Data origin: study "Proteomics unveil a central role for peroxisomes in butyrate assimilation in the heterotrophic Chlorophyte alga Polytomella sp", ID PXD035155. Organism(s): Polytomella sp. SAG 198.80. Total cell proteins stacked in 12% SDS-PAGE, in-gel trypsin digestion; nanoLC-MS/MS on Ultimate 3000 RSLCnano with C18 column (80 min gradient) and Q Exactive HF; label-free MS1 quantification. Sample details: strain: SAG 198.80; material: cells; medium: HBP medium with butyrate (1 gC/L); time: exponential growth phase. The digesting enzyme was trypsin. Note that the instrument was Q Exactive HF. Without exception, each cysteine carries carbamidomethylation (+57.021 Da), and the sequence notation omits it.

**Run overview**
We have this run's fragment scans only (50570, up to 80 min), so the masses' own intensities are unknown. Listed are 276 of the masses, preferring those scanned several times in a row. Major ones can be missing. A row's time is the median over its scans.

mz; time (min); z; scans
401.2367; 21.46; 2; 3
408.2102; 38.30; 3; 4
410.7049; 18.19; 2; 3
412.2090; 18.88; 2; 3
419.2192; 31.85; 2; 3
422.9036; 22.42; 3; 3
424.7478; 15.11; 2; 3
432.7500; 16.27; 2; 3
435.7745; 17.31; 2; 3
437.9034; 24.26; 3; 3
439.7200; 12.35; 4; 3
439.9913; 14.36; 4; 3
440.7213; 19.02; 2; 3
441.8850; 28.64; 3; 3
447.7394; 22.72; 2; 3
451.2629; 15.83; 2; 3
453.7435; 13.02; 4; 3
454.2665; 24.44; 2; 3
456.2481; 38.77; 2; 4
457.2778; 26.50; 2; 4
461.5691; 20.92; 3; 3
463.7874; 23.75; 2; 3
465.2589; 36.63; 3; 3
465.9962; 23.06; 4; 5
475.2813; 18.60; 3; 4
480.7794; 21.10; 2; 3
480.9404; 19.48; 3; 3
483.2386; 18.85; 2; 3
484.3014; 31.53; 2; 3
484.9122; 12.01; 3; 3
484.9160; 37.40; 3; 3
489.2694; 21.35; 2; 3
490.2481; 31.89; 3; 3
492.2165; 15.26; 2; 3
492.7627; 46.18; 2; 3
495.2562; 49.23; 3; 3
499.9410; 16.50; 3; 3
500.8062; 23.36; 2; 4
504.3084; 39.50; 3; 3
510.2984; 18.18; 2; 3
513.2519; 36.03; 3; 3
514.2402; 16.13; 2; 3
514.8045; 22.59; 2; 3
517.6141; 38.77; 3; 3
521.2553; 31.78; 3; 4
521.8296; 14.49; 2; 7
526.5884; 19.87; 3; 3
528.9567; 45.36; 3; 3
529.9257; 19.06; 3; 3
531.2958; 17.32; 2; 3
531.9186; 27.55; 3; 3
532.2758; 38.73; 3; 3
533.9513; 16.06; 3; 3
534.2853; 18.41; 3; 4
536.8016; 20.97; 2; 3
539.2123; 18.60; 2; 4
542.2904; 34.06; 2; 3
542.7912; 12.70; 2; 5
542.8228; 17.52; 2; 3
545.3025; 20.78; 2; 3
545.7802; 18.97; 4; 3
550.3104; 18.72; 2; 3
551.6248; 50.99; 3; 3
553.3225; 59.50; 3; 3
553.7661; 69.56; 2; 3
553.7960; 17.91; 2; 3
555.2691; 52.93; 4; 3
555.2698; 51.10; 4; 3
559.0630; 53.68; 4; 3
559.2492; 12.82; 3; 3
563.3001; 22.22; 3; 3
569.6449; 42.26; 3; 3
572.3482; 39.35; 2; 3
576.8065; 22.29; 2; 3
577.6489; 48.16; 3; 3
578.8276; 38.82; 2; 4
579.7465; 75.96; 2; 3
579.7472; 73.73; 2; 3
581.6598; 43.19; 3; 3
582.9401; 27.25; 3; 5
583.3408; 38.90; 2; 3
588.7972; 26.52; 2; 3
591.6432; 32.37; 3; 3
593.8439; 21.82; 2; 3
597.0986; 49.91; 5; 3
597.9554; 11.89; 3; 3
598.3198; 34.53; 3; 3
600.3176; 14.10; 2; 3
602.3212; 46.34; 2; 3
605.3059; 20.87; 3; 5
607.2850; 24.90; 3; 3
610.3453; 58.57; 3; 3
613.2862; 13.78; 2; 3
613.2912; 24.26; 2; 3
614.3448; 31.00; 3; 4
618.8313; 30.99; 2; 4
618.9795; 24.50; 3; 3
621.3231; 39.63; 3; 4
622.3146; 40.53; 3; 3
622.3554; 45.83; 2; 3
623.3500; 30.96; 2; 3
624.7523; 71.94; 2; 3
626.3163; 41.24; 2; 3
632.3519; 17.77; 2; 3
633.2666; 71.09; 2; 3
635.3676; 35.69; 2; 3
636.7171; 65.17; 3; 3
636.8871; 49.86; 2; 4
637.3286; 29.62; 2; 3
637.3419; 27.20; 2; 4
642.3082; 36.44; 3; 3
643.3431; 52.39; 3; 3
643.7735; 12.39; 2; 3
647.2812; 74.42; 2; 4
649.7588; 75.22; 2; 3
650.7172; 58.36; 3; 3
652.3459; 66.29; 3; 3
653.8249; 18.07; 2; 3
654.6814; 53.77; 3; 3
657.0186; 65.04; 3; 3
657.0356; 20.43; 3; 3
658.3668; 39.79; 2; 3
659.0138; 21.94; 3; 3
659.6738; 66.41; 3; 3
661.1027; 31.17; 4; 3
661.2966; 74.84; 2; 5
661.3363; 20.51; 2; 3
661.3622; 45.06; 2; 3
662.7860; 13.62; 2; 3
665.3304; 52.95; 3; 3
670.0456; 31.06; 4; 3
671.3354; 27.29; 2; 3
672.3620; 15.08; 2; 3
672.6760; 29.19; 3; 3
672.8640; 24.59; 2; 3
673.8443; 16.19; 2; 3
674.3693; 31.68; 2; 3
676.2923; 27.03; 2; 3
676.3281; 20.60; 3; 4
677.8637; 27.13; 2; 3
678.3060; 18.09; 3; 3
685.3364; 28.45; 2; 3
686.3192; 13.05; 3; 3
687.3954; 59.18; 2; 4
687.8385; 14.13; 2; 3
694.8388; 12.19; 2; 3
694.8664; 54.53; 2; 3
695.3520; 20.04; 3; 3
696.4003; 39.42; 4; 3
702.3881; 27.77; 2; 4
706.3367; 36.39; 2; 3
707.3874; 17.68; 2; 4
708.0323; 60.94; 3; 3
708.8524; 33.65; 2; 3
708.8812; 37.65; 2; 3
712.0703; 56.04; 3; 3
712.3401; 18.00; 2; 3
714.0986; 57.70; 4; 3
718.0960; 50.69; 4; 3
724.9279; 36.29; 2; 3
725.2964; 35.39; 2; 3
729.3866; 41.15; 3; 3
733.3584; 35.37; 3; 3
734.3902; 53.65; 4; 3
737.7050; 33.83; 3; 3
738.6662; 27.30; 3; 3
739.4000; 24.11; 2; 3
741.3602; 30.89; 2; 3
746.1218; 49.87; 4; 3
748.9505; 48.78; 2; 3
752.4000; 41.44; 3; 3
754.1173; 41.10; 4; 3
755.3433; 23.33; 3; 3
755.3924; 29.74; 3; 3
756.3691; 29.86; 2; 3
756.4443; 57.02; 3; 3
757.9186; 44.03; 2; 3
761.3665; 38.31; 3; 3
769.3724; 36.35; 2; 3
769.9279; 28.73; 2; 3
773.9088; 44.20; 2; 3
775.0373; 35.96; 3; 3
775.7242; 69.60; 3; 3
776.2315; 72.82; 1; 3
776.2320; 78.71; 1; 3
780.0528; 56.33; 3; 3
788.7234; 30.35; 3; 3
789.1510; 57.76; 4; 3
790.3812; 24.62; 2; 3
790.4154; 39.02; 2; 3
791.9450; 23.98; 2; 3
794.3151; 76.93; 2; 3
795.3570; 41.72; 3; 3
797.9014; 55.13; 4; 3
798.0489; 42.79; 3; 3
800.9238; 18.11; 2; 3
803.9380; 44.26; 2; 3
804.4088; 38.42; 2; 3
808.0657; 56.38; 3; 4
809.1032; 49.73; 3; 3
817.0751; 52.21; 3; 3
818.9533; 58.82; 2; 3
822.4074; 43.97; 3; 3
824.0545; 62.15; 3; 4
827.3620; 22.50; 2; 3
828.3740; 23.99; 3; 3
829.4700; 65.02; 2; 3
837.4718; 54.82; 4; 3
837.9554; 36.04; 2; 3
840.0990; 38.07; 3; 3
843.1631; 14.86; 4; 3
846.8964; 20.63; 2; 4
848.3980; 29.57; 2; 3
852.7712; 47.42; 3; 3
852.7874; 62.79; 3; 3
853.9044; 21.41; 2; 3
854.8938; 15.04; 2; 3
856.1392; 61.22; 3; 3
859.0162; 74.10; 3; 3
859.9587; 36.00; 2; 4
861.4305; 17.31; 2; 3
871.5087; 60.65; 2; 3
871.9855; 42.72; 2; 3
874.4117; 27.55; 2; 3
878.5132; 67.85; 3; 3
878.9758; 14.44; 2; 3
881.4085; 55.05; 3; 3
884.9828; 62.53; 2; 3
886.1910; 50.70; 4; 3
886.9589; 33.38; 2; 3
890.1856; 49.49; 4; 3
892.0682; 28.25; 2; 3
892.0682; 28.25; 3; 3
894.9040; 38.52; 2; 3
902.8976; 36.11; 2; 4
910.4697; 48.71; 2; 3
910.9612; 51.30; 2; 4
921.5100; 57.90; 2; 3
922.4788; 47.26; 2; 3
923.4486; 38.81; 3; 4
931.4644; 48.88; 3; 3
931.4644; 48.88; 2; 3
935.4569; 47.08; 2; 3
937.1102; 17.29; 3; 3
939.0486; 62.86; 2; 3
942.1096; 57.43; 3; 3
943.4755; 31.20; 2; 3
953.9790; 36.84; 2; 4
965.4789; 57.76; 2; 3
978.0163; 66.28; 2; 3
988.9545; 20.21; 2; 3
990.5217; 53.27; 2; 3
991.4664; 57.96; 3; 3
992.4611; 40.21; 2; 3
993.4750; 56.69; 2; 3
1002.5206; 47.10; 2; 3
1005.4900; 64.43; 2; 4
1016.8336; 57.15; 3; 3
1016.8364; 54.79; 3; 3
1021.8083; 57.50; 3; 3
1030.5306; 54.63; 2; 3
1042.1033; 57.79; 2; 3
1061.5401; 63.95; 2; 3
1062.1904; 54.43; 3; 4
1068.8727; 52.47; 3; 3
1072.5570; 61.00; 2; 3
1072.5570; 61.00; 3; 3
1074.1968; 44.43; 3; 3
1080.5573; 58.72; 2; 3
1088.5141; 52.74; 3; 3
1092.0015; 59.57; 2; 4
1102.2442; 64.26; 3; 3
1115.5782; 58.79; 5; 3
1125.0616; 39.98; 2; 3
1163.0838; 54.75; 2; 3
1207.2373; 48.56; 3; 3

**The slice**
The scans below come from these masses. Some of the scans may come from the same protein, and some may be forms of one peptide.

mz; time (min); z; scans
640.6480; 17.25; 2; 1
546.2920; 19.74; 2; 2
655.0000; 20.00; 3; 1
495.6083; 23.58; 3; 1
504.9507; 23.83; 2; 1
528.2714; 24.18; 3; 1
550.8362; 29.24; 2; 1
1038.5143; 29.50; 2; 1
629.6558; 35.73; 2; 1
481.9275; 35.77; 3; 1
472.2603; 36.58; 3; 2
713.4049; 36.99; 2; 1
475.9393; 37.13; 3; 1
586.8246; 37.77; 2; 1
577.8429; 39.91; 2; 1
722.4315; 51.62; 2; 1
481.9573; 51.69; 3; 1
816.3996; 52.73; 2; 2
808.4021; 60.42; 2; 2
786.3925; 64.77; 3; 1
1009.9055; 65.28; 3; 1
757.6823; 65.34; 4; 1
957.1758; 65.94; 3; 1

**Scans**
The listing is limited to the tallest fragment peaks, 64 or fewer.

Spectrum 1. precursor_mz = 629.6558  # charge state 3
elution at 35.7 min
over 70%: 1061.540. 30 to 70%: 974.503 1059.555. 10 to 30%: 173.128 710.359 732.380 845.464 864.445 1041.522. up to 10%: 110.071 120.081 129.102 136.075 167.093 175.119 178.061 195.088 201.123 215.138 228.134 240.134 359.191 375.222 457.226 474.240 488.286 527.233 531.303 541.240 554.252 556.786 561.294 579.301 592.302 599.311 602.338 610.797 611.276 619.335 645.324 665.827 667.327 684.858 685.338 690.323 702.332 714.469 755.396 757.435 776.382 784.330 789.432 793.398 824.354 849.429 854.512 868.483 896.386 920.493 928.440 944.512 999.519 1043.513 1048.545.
Interpreted peaks: 110.071 immonium H; 120.081 immonium F; 175.119 y1; 240.134 b3-H2O; 359.191 b4; 474.240 y4; 556.786 y10(2+); 592.302 y11(2+); 793.398 y7-CH4SO; 864.445 y8-CH4SO; 928.440 y8; 1041.522 y9
Likeliest peptide: GSLTPTFAAIAM(+15.99)HVNNAR
Posterior probability: 90%
Alternative assignments: none found

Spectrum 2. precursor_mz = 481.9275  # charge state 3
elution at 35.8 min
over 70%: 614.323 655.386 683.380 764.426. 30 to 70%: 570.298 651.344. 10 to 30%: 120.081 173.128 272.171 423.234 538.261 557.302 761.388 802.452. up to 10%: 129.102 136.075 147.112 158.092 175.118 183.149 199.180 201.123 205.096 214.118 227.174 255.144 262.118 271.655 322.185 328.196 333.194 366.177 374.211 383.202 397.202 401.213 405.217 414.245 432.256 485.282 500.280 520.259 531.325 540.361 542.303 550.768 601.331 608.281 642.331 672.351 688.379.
Interpreted peaks: 120.081 immonium F; 158.092 y1-NH3; 175.118 y1; 205.096 FG internal; 214.118 GGV internal; 255.144 y2-NH3; 262.118 FGG internal; 272.171 y2; 383.202 y3-H2O; 401.213 y3; 500.280 y4; 542.303 a6; 557.302 y5; 570.298 b6; 614.323 y6; 655.386 a7; 683.380 b7; 761.388 y7
Likeliest peptide: DRGIAGLFGGVEPR
Posterior probability: 99%
Alternative assignments: none found

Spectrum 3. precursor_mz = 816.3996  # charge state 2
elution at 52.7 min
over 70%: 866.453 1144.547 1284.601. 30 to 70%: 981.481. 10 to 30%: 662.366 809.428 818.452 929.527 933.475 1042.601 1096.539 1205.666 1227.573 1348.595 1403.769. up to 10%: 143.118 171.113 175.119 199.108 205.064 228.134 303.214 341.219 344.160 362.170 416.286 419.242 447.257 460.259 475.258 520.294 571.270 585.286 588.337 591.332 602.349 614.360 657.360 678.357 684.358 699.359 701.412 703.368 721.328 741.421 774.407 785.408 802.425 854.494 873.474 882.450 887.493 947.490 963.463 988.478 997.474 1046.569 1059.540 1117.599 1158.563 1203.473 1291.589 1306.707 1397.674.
Interpreted peaks: 143.118 a2; 171.113 b2; 175.119 y1; 205.064 GM(+15.99) internal; 341.219 b4; 419.242 y3; 520.294 y4; 591.332 y5; 662.366 y6; 809.428 y7; 866.453 y8; 963.463 y9-H2O; 981.481 y9; 1144.547 y10; 1284.601 y12-CH4SO; 1291.589 y11; 1348.595 y12
Likeliest peptide: GLLGM(+15.99)YDGFAATLMR
Posterior probability: 99%
Alternative assignments: none found

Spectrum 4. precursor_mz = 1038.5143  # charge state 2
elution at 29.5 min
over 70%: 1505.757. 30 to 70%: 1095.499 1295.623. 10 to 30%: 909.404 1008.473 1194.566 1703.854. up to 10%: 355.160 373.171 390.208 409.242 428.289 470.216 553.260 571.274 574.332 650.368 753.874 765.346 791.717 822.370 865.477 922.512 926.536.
Interpreted peaks: 355.160 b4-H2O; 373.171 b4; 390.208 y4; 409.242 PTPL internal; 470.216 b5; 553.260 b6-H2O; 571.274 b6; 765.346 y7; 822.370 y8; 909.404 y9; 1008.473 y10; 1095.499 y11; 1194.566 y12; 1295.623 y13; 1505.757 y15; 1703.854 y17
Likeliest peptide: VASDPTPLTVSVSGPYDGSAR
Posterior probability: 99%
Alternative assignments: none found

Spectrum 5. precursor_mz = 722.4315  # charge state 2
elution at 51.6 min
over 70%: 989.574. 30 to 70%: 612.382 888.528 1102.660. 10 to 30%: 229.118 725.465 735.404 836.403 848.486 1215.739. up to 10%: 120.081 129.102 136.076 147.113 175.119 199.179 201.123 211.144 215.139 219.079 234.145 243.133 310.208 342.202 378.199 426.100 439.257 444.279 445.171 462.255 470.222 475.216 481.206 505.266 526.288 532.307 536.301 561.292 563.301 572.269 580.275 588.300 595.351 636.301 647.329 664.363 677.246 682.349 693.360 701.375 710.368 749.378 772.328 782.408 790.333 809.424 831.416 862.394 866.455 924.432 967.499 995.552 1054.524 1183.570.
Interpreted peaks: 136.076 immonium Y; 175.119 y1; 201.123 a2; 211.144 LP internal; 215.139 LT internal; 229.118 b2; 243.133 EL internal; 342.202 b3; 378.199 LTY internal; 595.351 y5-NH3; 612.382 y5; 725.465 y6; 888.528 y7; 989.574 y8; 1102.660 y9; 1215.739 y10
Likeliest peptide: VELLTYLPIVQR
Posterior probability: 99%
Alternative assignments: none found

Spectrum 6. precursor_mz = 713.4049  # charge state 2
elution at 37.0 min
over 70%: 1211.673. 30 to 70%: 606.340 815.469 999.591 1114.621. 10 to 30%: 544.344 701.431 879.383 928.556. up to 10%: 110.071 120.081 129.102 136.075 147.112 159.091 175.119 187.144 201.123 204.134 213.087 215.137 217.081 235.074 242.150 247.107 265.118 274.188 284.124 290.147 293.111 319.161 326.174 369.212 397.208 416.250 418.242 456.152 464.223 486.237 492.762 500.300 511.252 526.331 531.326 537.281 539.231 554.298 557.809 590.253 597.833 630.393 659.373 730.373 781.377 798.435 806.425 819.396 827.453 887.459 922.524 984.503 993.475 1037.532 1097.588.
Interpreted peaks: 175.119 y1; 187.144 a2; 213.087 PD internal; 215.137 b2; 284.124 PDA internal; 290.147 y2; 397.208 LPDA internal; 418.242 y3; 500.300 y9(2+); 511.252 PDALN internal; 531.326 y4; 557.809 y10(2+); 597.833 y11-NH3(2+); 606.340 y11(2+); 630.393 y5; 701.431 y6; 798.435 y7-NH3; 815.469 y7; 928.556 y8; 999.591 y9; 1097.588 y10-NH3; 1114.621 y10; 1211.673 y11
Likeliest peptide: TLPDALNAVLKDR
Posterior probability: 99%
Alternative assignments: none found

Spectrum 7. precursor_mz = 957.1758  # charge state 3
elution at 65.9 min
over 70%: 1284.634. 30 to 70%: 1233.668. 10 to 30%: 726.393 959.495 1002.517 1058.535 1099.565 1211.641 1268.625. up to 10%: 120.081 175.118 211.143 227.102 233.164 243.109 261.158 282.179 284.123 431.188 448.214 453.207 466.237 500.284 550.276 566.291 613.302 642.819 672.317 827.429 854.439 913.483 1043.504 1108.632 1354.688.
Interpreted peaks: 120.081 immonium F; 175.118 y1; 211.143 LP internal; 227.102 PE internal; 233.164 a2; 261.158 b2; 282.179 PAL internal; 284.123 PEG internal; 431.188 PEGF internal; 466.237 y4; 500.284 PALFA internal; 613.302 y5; 642.819 y11(2+); 726.393 y6; 854.439 y7; 1058.535 y9; 1284.634 y11
Likeliest peptide: IFPALFALHYEGLLPEGFQIFGYAR
Posterior probability: 90%
Alternative assignments: none found

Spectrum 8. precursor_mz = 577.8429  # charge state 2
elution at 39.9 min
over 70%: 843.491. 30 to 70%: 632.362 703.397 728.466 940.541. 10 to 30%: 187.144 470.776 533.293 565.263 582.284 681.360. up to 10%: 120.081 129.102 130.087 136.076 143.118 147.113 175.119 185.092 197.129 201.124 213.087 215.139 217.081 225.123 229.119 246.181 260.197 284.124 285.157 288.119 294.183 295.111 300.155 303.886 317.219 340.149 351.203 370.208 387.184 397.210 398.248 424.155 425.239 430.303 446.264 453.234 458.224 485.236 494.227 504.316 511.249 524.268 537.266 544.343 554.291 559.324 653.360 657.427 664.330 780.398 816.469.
Relative to scan 6, this peptide measures about 271.12 Da lighter. The peaks in common include that scan's b2. Moved by the same mass: scan 6's y3 to 147.113 (y1 here), y4 to 260.197 (y2 here), y6 to 430.303 (y4 here), y7 to 544.343 (y5 here), y8 to 657.427 (y6 here).
Interpreted peaks: 129.102 y1-H2O; 130.087 y1-NH3; 147.113 y1; 185.092 PD-CO internal; 187.144 a2; 197.129 b2-H2O; 213.087 PD internal; 215.139 b2; 260.197 y2; 284.124 PDA internal; 285.157 NAV internal; 294.183 b3-H2O; 300.155 DAL internal; 370.208 ALNA internal; 397.210 LPDA internal; 430.303 y4; 470.776 y9(2+); 511.249 PDALN internal; 544.343 y5; 582.284 PDALNA internal; 657.427 y6; 728.466 y7; 843.491 y8; 940.541 y9
Likeliest peptide: TLPDALNAVLK
Posterior probability: 99%
Alternative assignments: none found

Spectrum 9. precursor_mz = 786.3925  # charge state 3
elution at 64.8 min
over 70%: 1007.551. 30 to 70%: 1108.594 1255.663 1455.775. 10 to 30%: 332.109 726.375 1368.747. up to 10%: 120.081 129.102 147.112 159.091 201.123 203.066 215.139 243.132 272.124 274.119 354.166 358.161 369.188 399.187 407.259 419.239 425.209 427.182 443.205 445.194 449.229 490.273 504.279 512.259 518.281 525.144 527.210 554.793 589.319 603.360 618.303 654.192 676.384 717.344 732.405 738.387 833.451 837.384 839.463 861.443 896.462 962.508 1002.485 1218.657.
Interpreted peaks: 120.081 immonium F; 129.102 y1-H2O; 147.112 y1; 159.091 immonium W; 201.123 SL internal; 203.066 b2; 215.139 EL-CO internal; 243.132 EL internal; 272.124 EAA internal; 274.119 WS internal; 332.109 b3; 358.161 DEL internal; 419.239 PALH internal; 427.182 b4-H2O; 445.194 b4; 490.273 PALHA internal; 504.279 y9(2+); 518.281 y4; 589.319 y5; 603.360 PALHAL internal; 726.375 y6; 839.463 y7; 1007.551 y9; 1108.594 y10; 1255.663 y11; 1368.747 y12; 1455.775 y13
Likeliest peptide: SDELEAAWSLFTPALHALEEK
Posterior probability: 99%
Alternative assignments: none found

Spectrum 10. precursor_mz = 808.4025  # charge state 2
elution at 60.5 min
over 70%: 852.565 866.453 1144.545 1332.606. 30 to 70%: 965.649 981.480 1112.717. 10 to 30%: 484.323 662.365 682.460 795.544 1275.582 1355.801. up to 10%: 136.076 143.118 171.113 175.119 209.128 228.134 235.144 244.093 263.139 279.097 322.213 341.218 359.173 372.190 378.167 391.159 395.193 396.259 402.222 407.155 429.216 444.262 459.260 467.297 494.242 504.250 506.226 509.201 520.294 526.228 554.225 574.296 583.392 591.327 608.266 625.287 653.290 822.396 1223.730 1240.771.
Compared with scan 3, the neutral mass is about 15.99 Da lighter. Recurring here: that scan's b4, y1, y4, y5, y6, y8, y9 and y10. Moved by the same mass: scan 3's y11 to 1275.582, y12 to 1332.606.
Interpreted peaks: 136.076 immonium Y; 143.118 a2; 171.113 b2; 175.119 y1; 279.097 YD internal; 341.218 b4; 391.159 DGFA internal; 520.294 y4; 574.296 y5-NH3; 591.327 y5; 662.365 y6; 866.453 y8; 981.480 y9; 1144.545 y10; 1275.582 y11; 1332.606 y12
Likeliest peptide: GLLGMYDGFAATLMR
Posterior probability: 99%
Alternative assignments: none found

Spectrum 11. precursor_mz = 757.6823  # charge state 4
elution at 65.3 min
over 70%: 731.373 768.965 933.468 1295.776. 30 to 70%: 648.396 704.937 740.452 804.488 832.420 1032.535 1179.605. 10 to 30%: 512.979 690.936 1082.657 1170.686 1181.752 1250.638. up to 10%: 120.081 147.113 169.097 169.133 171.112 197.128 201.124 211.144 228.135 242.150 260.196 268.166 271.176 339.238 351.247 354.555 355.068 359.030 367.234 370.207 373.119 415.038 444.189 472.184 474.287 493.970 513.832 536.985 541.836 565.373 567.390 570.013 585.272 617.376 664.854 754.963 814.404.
Interpreted peaks: 120.081 immonium F; 147.113 y1; 169.097 b2; 169.133 PV-CO internal; 171.112 GI internal; 197.128 PV internal; 201.124 VT internal; 211.144 PL internal; 228.135 GGI internal; 242.150 GIA internal; 260.196 y2; 268.166 b3; 339.238 a4; 367.234 b4; 373.119 PCD internal; 472.184 PCDV internal; 474.287 y4; 541.836 b11(2+); 565.373 b6; 585.272 PCDVL internal; 648.396 b14(2+); 704.937 b15(2+); 731.373 y6; 740.452 b16(2+); 768.965 b17(2+); 804.488 b18(2+); 814.404 y7-H2O; 832.420 y7; 933.468 y8; 1032.535 y9; 1082.657 b11; 1179.605 y10; 1181.752 b12; 1250.638 y11; 1295.776 b14
Likeliest peptide: APVVVVGHPLLVGGIAGAVAAFVTTPCDVLK
Posterior probability: 99%
Alternative assignments: none found

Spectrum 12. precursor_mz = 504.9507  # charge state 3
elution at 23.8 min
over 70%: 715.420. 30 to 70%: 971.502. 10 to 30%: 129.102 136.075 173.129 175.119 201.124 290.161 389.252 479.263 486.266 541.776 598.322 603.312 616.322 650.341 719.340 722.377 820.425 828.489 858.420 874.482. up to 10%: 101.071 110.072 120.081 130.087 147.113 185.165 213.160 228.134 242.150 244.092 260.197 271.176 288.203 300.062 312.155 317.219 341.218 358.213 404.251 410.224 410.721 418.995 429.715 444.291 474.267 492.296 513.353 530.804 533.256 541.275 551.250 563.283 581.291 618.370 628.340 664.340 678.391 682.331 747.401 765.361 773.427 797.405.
Interpreted peaks: 101.071 immonium Q; 110.072 immonium H; 120.081 immonium F; 129.102 y1-H2O; 130.087 y1-NH3; 147.113 y1; 173.129 a2; 201.124 b2; 341.218 LVQ internal; 429.715 y8(2+); 479.263 y5; 486.266 y9(2+); 541.776 y10-NH3(2+); 616.322 y6; 858.420 y8; 971.502 y9
Likeliest peptide: TVLVQLNQHGFGAK via the M+1 peak
Posterior probability: 85%
Alternative assignments: none found

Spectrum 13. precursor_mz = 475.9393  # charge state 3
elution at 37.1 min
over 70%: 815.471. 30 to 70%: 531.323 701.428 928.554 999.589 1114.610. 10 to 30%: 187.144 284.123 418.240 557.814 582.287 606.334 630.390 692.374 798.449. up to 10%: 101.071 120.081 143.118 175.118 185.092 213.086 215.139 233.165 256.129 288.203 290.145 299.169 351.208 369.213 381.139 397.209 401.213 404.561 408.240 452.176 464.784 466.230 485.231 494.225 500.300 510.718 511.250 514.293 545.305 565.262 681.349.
Same neutral mass as scan 6, at another charge and at about the same time. Recurring here: scan 6's y6, y7, y8, y9, y9(2+), y10, y10(2+) and y11(2+).
Interpreted peaks: 175.118 y1; 185.092 PD-CO internal; 187.144 a2; 213.086 PD internal; 215.139 b2; 284.123 PDA internal; 290.145 y2; 299.169 ALN internal; 397.209 LPDA internal; 401.213 y3-NH3; 404.561 y11(3+); 408.240 y7(2+); 418.240 y3; 464.784 y8(2+); 500.300 y9(2+); 511.250 PDALN internal; 514.293 y4-NH3; 531.323 y4; 557.814 y10(2+); 582.287 PDALNA internal; 606.334 y11(2+); 630.390 y5; 701.428 y6; 798.449 y7-NH3; 815.471 y7; 928.554 y8; 999.589 y9; 1114.610 y10
Likeliest peptide: TLPDALNAVLKDR
Posterior probability: 99%
Alternative assignments: none found

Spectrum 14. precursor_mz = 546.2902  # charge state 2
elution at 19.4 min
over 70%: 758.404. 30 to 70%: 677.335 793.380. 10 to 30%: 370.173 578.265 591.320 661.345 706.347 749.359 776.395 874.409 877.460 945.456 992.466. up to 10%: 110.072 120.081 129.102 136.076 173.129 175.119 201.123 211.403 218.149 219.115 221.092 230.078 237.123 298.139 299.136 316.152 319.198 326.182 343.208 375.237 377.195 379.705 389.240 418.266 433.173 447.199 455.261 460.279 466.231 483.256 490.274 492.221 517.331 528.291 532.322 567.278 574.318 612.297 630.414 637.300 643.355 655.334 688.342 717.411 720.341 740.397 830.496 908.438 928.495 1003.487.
Interpreted peaks: 129.102 y1-H2O; 136.076 immonium Y; 221.092 b2; 299.136 PSN internal; 370.173 PSNA internal; 379.705 y7(2+); 389.240 y3; 460.279 y4; 483.256 PSNAL internal; 574.318 y5; 612.297 PSNALE internal; 661.345 y6; 740.397 y7-H2O; 758.404 y7; 928.495 y9; 945.456 b9
Likeliest peptide: YGIPSNALEK
Posterior probability: 99%
Alternative assignments: none found

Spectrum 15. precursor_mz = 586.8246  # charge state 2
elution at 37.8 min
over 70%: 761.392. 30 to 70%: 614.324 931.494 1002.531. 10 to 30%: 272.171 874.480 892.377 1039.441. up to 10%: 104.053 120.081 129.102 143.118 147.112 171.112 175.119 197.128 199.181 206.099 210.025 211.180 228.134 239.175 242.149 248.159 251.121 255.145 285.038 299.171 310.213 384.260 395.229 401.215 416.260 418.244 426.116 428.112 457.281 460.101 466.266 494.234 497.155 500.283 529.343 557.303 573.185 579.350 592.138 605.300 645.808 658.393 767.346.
Compared with scan 2, the neutral mass is about 271.13 Da lighter. The peaks in common include scan 2's y1, y2, y3, y4, y5, y6 and y7. Shifted by that mass: scan 2's b6 to 299.171 (b4 here).
Interpreted peaks: 120.081 immonium F; 143.118 a2; 171.112 b2; 175.119 y1; 242.149 b3; 255.145 y2-NH3; 272.171 y2; 299.171 b4; 401.215 y3; 500.283 y4; 557.303 y5; 614.324 y6; 761.392 y7; 874.480 y8; 931.494 y9; 1002.531 y10
Likeliest peptide: GIAGLFGGVEPR
Posterior probability: 99%
Alternative assignments: none found

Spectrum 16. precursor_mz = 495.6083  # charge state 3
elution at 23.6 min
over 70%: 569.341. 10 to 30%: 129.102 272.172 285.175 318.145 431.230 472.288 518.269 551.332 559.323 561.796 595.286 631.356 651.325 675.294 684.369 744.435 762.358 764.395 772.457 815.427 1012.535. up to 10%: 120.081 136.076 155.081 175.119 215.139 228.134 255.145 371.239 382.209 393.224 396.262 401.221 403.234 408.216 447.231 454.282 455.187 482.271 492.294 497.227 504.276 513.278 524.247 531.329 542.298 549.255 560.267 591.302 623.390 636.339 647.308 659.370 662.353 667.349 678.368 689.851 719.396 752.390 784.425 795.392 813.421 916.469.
Interpreted peaks: 136.076 immonium Y; 155.081 PG internal; 175.119 y1; 228.134 y4-NH3(2+); 255.145 y2-NH3; 272.172 y2; 285.175 y5(2+); 318.145 PGY internal; 371.239 y3; 396.262 b4; 431.230 LPGY internal; 454.282 y4-H2O; 472.288 y4; 531.329 a5; 542.298 b5-NH3; 551.332 y5-H2O; 559.323 b5; 569.341 y5; 667.349 y6-NH3; 675.294 PGYLED internal; 684.369 y6; 784.425 b7-NH3; 795.392 y7-H2O; 813.421 y7; 916.469 b8
Likeliest peptide: KLPGYLEDPTVPR
Posterior probability: 99%
Alternative assignments: none found

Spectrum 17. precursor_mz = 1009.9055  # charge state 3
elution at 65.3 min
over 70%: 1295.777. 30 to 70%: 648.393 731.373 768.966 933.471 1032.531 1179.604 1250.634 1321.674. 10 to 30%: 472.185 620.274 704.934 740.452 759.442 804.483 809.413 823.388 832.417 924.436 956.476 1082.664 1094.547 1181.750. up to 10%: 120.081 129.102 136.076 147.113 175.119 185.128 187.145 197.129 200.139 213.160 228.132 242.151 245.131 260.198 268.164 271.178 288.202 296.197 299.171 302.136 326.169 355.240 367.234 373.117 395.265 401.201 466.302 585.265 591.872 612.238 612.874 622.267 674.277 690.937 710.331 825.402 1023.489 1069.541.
The same neutral mass as scan 11, at another charge and at about the same time. The peaks in common include scan 11's y1, y2, y6, y7, y8, y9, y10 and y11.
Interpreted peaks: 120.081 immonium F; 129.102 y1-H2O; 147.113 y1; 185.128 IA internal; 197.129 PV internal; 213.160 LV internal; 228.132 GGI internal; 242.151 GIA internal; 260.198 y2; 268.164 b3; 296.197 PVV internal; 299.171 GGIA internal; 367.234 b4; 373.117 PCD internal; 395.265 PVVV internal; 466.302 b5; 472.185 PCDV internal; 585.265 PCDVL internal; 648.393 b14(2+); 704.934 b15(2+); 731.373 y6; 740.452 b16(2+); 759.442 b8; 768.966 b17(2+); 804.483 b18(2+); 832.417 y7; 933.471 y8; 1032.531 y9; 1082.664 b11; 1179.604 y10; 1181.750 b12; 1250.634 y11; 1295.777 b14; 1321.674 y12
Likeliest peptide: APVVVVGHPLLVGGIAGAVAAFVTTPCDVLK
Posterior probability: 99%
Alternative assignments: none found

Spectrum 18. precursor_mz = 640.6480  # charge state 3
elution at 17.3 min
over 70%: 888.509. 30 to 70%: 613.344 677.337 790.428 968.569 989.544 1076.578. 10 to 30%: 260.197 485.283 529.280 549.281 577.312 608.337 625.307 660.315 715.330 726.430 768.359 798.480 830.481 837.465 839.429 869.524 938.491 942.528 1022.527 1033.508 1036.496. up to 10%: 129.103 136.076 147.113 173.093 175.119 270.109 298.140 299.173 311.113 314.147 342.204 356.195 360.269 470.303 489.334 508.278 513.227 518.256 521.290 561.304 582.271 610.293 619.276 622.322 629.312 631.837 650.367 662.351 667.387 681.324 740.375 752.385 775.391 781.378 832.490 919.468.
Interpreted peaks: -
Likeliest peptide: unassigned

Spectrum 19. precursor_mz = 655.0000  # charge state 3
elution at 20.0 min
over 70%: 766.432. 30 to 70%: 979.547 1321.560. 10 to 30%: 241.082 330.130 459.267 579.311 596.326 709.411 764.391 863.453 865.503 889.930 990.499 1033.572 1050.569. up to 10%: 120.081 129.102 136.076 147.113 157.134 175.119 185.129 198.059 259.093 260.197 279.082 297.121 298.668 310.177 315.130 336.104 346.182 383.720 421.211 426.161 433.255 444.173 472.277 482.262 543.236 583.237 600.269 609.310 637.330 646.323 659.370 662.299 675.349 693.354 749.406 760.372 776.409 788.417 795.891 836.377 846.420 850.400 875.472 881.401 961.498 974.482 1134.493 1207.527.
Interpreted peaks: 129.102 y1-H2O; 147.113 y1; 157.134 a2; 185.129 b2; 260.197 y2; 659.370 y6; 760.372 y13(2+); 788.417 y7; 795.891 y14(2+); 846.420 b8; 889.930 y16(2+)
Likeliest peptide: ALSTAMDRVETESNPTLK
Posterior probability: 90%
Alternative assignments: none found

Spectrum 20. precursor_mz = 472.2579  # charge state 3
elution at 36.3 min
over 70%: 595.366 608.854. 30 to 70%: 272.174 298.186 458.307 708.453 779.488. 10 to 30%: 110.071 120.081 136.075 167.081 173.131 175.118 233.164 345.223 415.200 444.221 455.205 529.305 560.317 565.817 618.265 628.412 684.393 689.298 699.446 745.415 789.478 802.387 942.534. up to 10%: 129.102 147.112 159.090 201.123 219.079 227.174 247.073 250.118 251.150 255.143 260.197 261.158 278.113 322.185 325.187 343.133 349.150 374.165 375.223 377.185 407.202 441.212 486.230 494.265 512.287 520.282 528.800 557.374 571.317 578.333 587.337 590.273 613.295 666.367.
Interpreted peaks: 110.071 immonium H; 136.075 immonium Y; 175.118 y1; 227.174 LL internal; 250.118 NY-CO internal; 251.150 IH internal; 278.113 NY internal; 298.186 y5(2+); 322.185 AIH internal; 345.223 y3; 349.150 NYA internal; 455.205 b4-H2O; 458.307 y4; 520.282 y9-NH3(2+); 528.800 y9(2+); 578.333 y10(2+); 595.366 y5; 618.265 b5-H2O; 689.298 b6-H2O; 708.453 y6; 779.488 y7; 802.387 b7-H2O
Likeliest peptide: QMVNYAIHLLGR
Posterior probability: 99%
Alternative assignments: none found

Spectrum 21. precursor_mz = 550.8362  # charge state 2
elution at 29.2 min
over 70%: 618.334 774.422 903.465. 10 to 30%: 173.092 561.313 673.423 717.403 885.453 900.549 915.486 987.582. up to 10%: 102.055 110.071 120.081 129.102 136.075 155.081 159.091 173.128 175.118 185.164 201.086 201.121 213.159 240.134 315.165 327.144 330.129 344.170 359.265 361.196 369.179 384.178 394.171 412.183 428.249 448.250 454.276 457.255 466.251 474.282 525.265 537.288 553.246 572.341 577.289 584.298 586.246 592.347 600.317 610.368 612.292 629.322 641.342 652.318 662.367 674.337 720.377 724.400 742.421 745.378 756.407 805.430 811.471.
Interpreted peaks: 129.102 y1-H2O; 173.128 a2; 201.121 b2; 240.134 b3-H2O; 315.165 b4; 359.265 y3; 428.249 b5; 612.292 b7-NH3; 629.322 b7; 673.423 y6; 724.400 b8-H2O; 900.549 y9; 987.582 y10
Likeliest peptide: ISGGISNILVK
Posterior probability: 90%
Alternative assignments: none found

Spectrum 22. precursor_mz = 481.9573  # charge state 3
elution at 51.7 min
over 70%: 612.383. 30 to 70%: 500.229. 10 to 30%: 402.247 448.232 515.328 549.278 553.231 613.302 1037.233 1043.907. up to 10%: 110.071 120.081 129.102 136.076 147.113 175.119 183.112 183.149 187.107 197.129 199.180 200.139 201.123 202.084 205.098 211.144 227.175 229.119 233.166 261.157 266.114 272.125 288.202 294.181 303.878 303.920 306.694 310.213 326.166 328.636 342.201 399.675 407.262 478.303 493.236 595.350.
Same neutral mass as scan 5, in a different charge state and at about the same time. Shared peaks include scan 5's b2, b3, y1 and y5.
Interpreted peaks: 136.076 immonium Y; 175.119 y1; 183.149 LP-CO internal; 199.180 LL-CO internal; 201.123 a2; 211.144 LP internal; 227.175 LL internal; 229.119 b2; 306.694 y5(2+); 310.213 PIV internal; 342.201 b3; 402.247 y3; 515.328 y4; 595.350 y5-NH3; 612.383 y5
Likeliest peptide: VELLTYLPIVQR
Posterior probability: 99%
Alternative assignments: none found

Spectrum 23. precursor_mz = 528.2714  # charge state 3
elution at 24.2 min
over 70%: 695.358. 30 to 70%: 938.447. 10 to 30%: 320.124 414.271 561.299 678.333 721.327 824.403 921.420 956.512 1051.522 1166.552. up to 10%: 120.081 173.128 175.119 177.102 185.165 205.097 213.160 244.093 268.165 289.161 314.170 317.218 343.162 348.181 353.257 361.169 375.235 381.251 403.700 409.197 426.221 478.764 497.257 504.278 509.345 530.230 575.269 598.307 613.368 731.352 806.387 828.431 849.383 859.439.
Interpreted peaks: 120.081 immonium F; 175.119 y1; 361.169 y6(2+); 504.278 y4; 561.299 y5; 575.269 b10-NH3(2+); 721.327 y6
Likeliest peptide: SEFLRTKCGSELR
Posterior probability: 85%
Alternative assignments: none found

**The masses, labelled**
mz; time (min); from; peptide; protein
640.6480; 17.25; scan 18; no label; -
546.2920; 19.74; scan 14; YGIPSNALEK; Pescadillo homolog (A0A7S0VIV9)
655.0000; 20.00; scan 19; ALSTAMDRVETESNPTLK; Glucose-6-phosphate 1-dehydrogenase (A0A7S0UPM6)
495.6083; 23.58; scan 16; KLPGYLEDPTVPR; Glucose-6-phosphate 1-dehydrogenase (A0A7S0UPM6)
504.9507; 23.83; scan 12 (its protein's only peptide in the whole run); TVLVQLNQHGFGAK via the M+1 peak; ethanolamine kinase (A0A7S0VNF9) (rests on one peptide)
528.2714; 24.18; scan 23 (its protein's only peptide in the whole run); SEFLRTKCGSELR; STIL N-terminal domain-containing protein (A0A7S0UMZ8) (rests on one peptide)
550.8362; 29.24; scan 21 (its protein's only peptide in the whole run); ISGGISNILVK; ethanolamine kinase (A0A7S0VNF9) (rests on one peptide)
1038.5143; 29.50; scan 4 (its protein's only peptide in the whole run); VASDPTPLTVSVSGPYDGSAR; FAD-binding FR-type domain-containing protein (A0A7S0VKP8) (rests on one peptide)
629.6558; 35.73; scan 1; GSLTPTFAAIAM(+15.99)HVNNAR; Glucose-6-phosphate 1-dehydrogenase (A0A7S0UPM6)
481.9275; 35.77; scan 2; DRGIAGLFGGVEPR; Mitochondrial carrier protein (A0A7S0VRJ7)
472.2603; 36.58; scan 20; QMVNYAIHLLGR; ENTH domain-containing protein (A0A7S0UXI3)
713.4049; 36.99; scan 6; TLPDALNAVLKDR; Mitochondrial carrier protein (A0A7S0VRJ7)
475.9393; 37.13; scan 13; TLPDALNAVLKDR; Mitochondrial carrier protein (A0A7S0VRJ7)
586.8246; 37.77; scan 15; GIAGLFGGVEPR; Mitochondrial carrier protein (A0A7S0VRJ7)
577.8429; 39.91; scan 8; TLPDALNAVLK; Mitochondrial carrier protein (A0A7S0VRJ7)
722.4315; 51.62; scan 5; VELLTYLPIVQR; ENTH domain-containing protein (A0A7S0UXI3)
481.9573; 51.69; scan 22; VELLTYLPIVQR; ENTH domain-containing protein (A0A7S0UXI3)
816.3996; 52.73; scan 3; GLLGM(+15.99)YDGFAATLMR; Mitochondrial carrier protein (A0A7S0VRJ7)
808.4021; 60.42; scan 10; GLLGMYDGFAATLMR; Mitochondrial carrier protein (A0A7S0VRJ7)
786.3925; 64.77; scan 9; SDELEAAWSLFTPALHALEEK; Glucose-6-phosphate 1-dehydrogenase (A0A7S0UPM6)
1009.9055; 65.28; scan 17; APVVVVGHPLLVGGIAGAVAAFVTTPCDVLK; Mitochondrial carrier protein (A0A7S0VRJ7)
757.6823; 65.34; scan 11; APVVVVGHPLLVGGIAGAVAAFVTTPCDVLK; Mitochondrial carrier protein (A0A7S0VRJ7)
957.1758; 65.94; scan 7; IFPALFALHYEGLLPEGFQIFGYAR; Glucose-6-phosphate 1-dehydrogenase (A0A7S0UPM6)

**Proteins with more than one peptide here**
- Scans 1, 7, 9, 16 and 19: 5 peptides of Glucose-6-phosphate 1-dehydrogenase (PPAR00522_LOCUS2316, A0A7S0UPM6, Polytomella parva). These scans cover residues 113-137, 189-206, 391-421 and 532-552 of its 591 residues.
- Scans 2, 3, 6, 8, 10, 11, 13, 15 and 17: 6 peptides of Mitochondrial carrier protein (PPAR00522_LOCUS22736, A0A7S0VRJ7, Polytomella parva). These scans cover residues 48-62, 95-125 and 135-159 of its 198 residues.
- Scans 5, 20 and 22: 2 peptides of ENTH domain-containing protein (PPAR00522_LOCUS11128, A0A7S0UXI3, Polytomella parva). These scans cover residues 64-75 and 187-198 of its 424 residues.
- Scans 12 and 21: 2 peptides of ethanolamine kinase (PPAR00522_LOCUS21396, A0A7S0VNF9, Polytomella parva). These scans cover residues 47-57 and 89-102 of its 395 residues.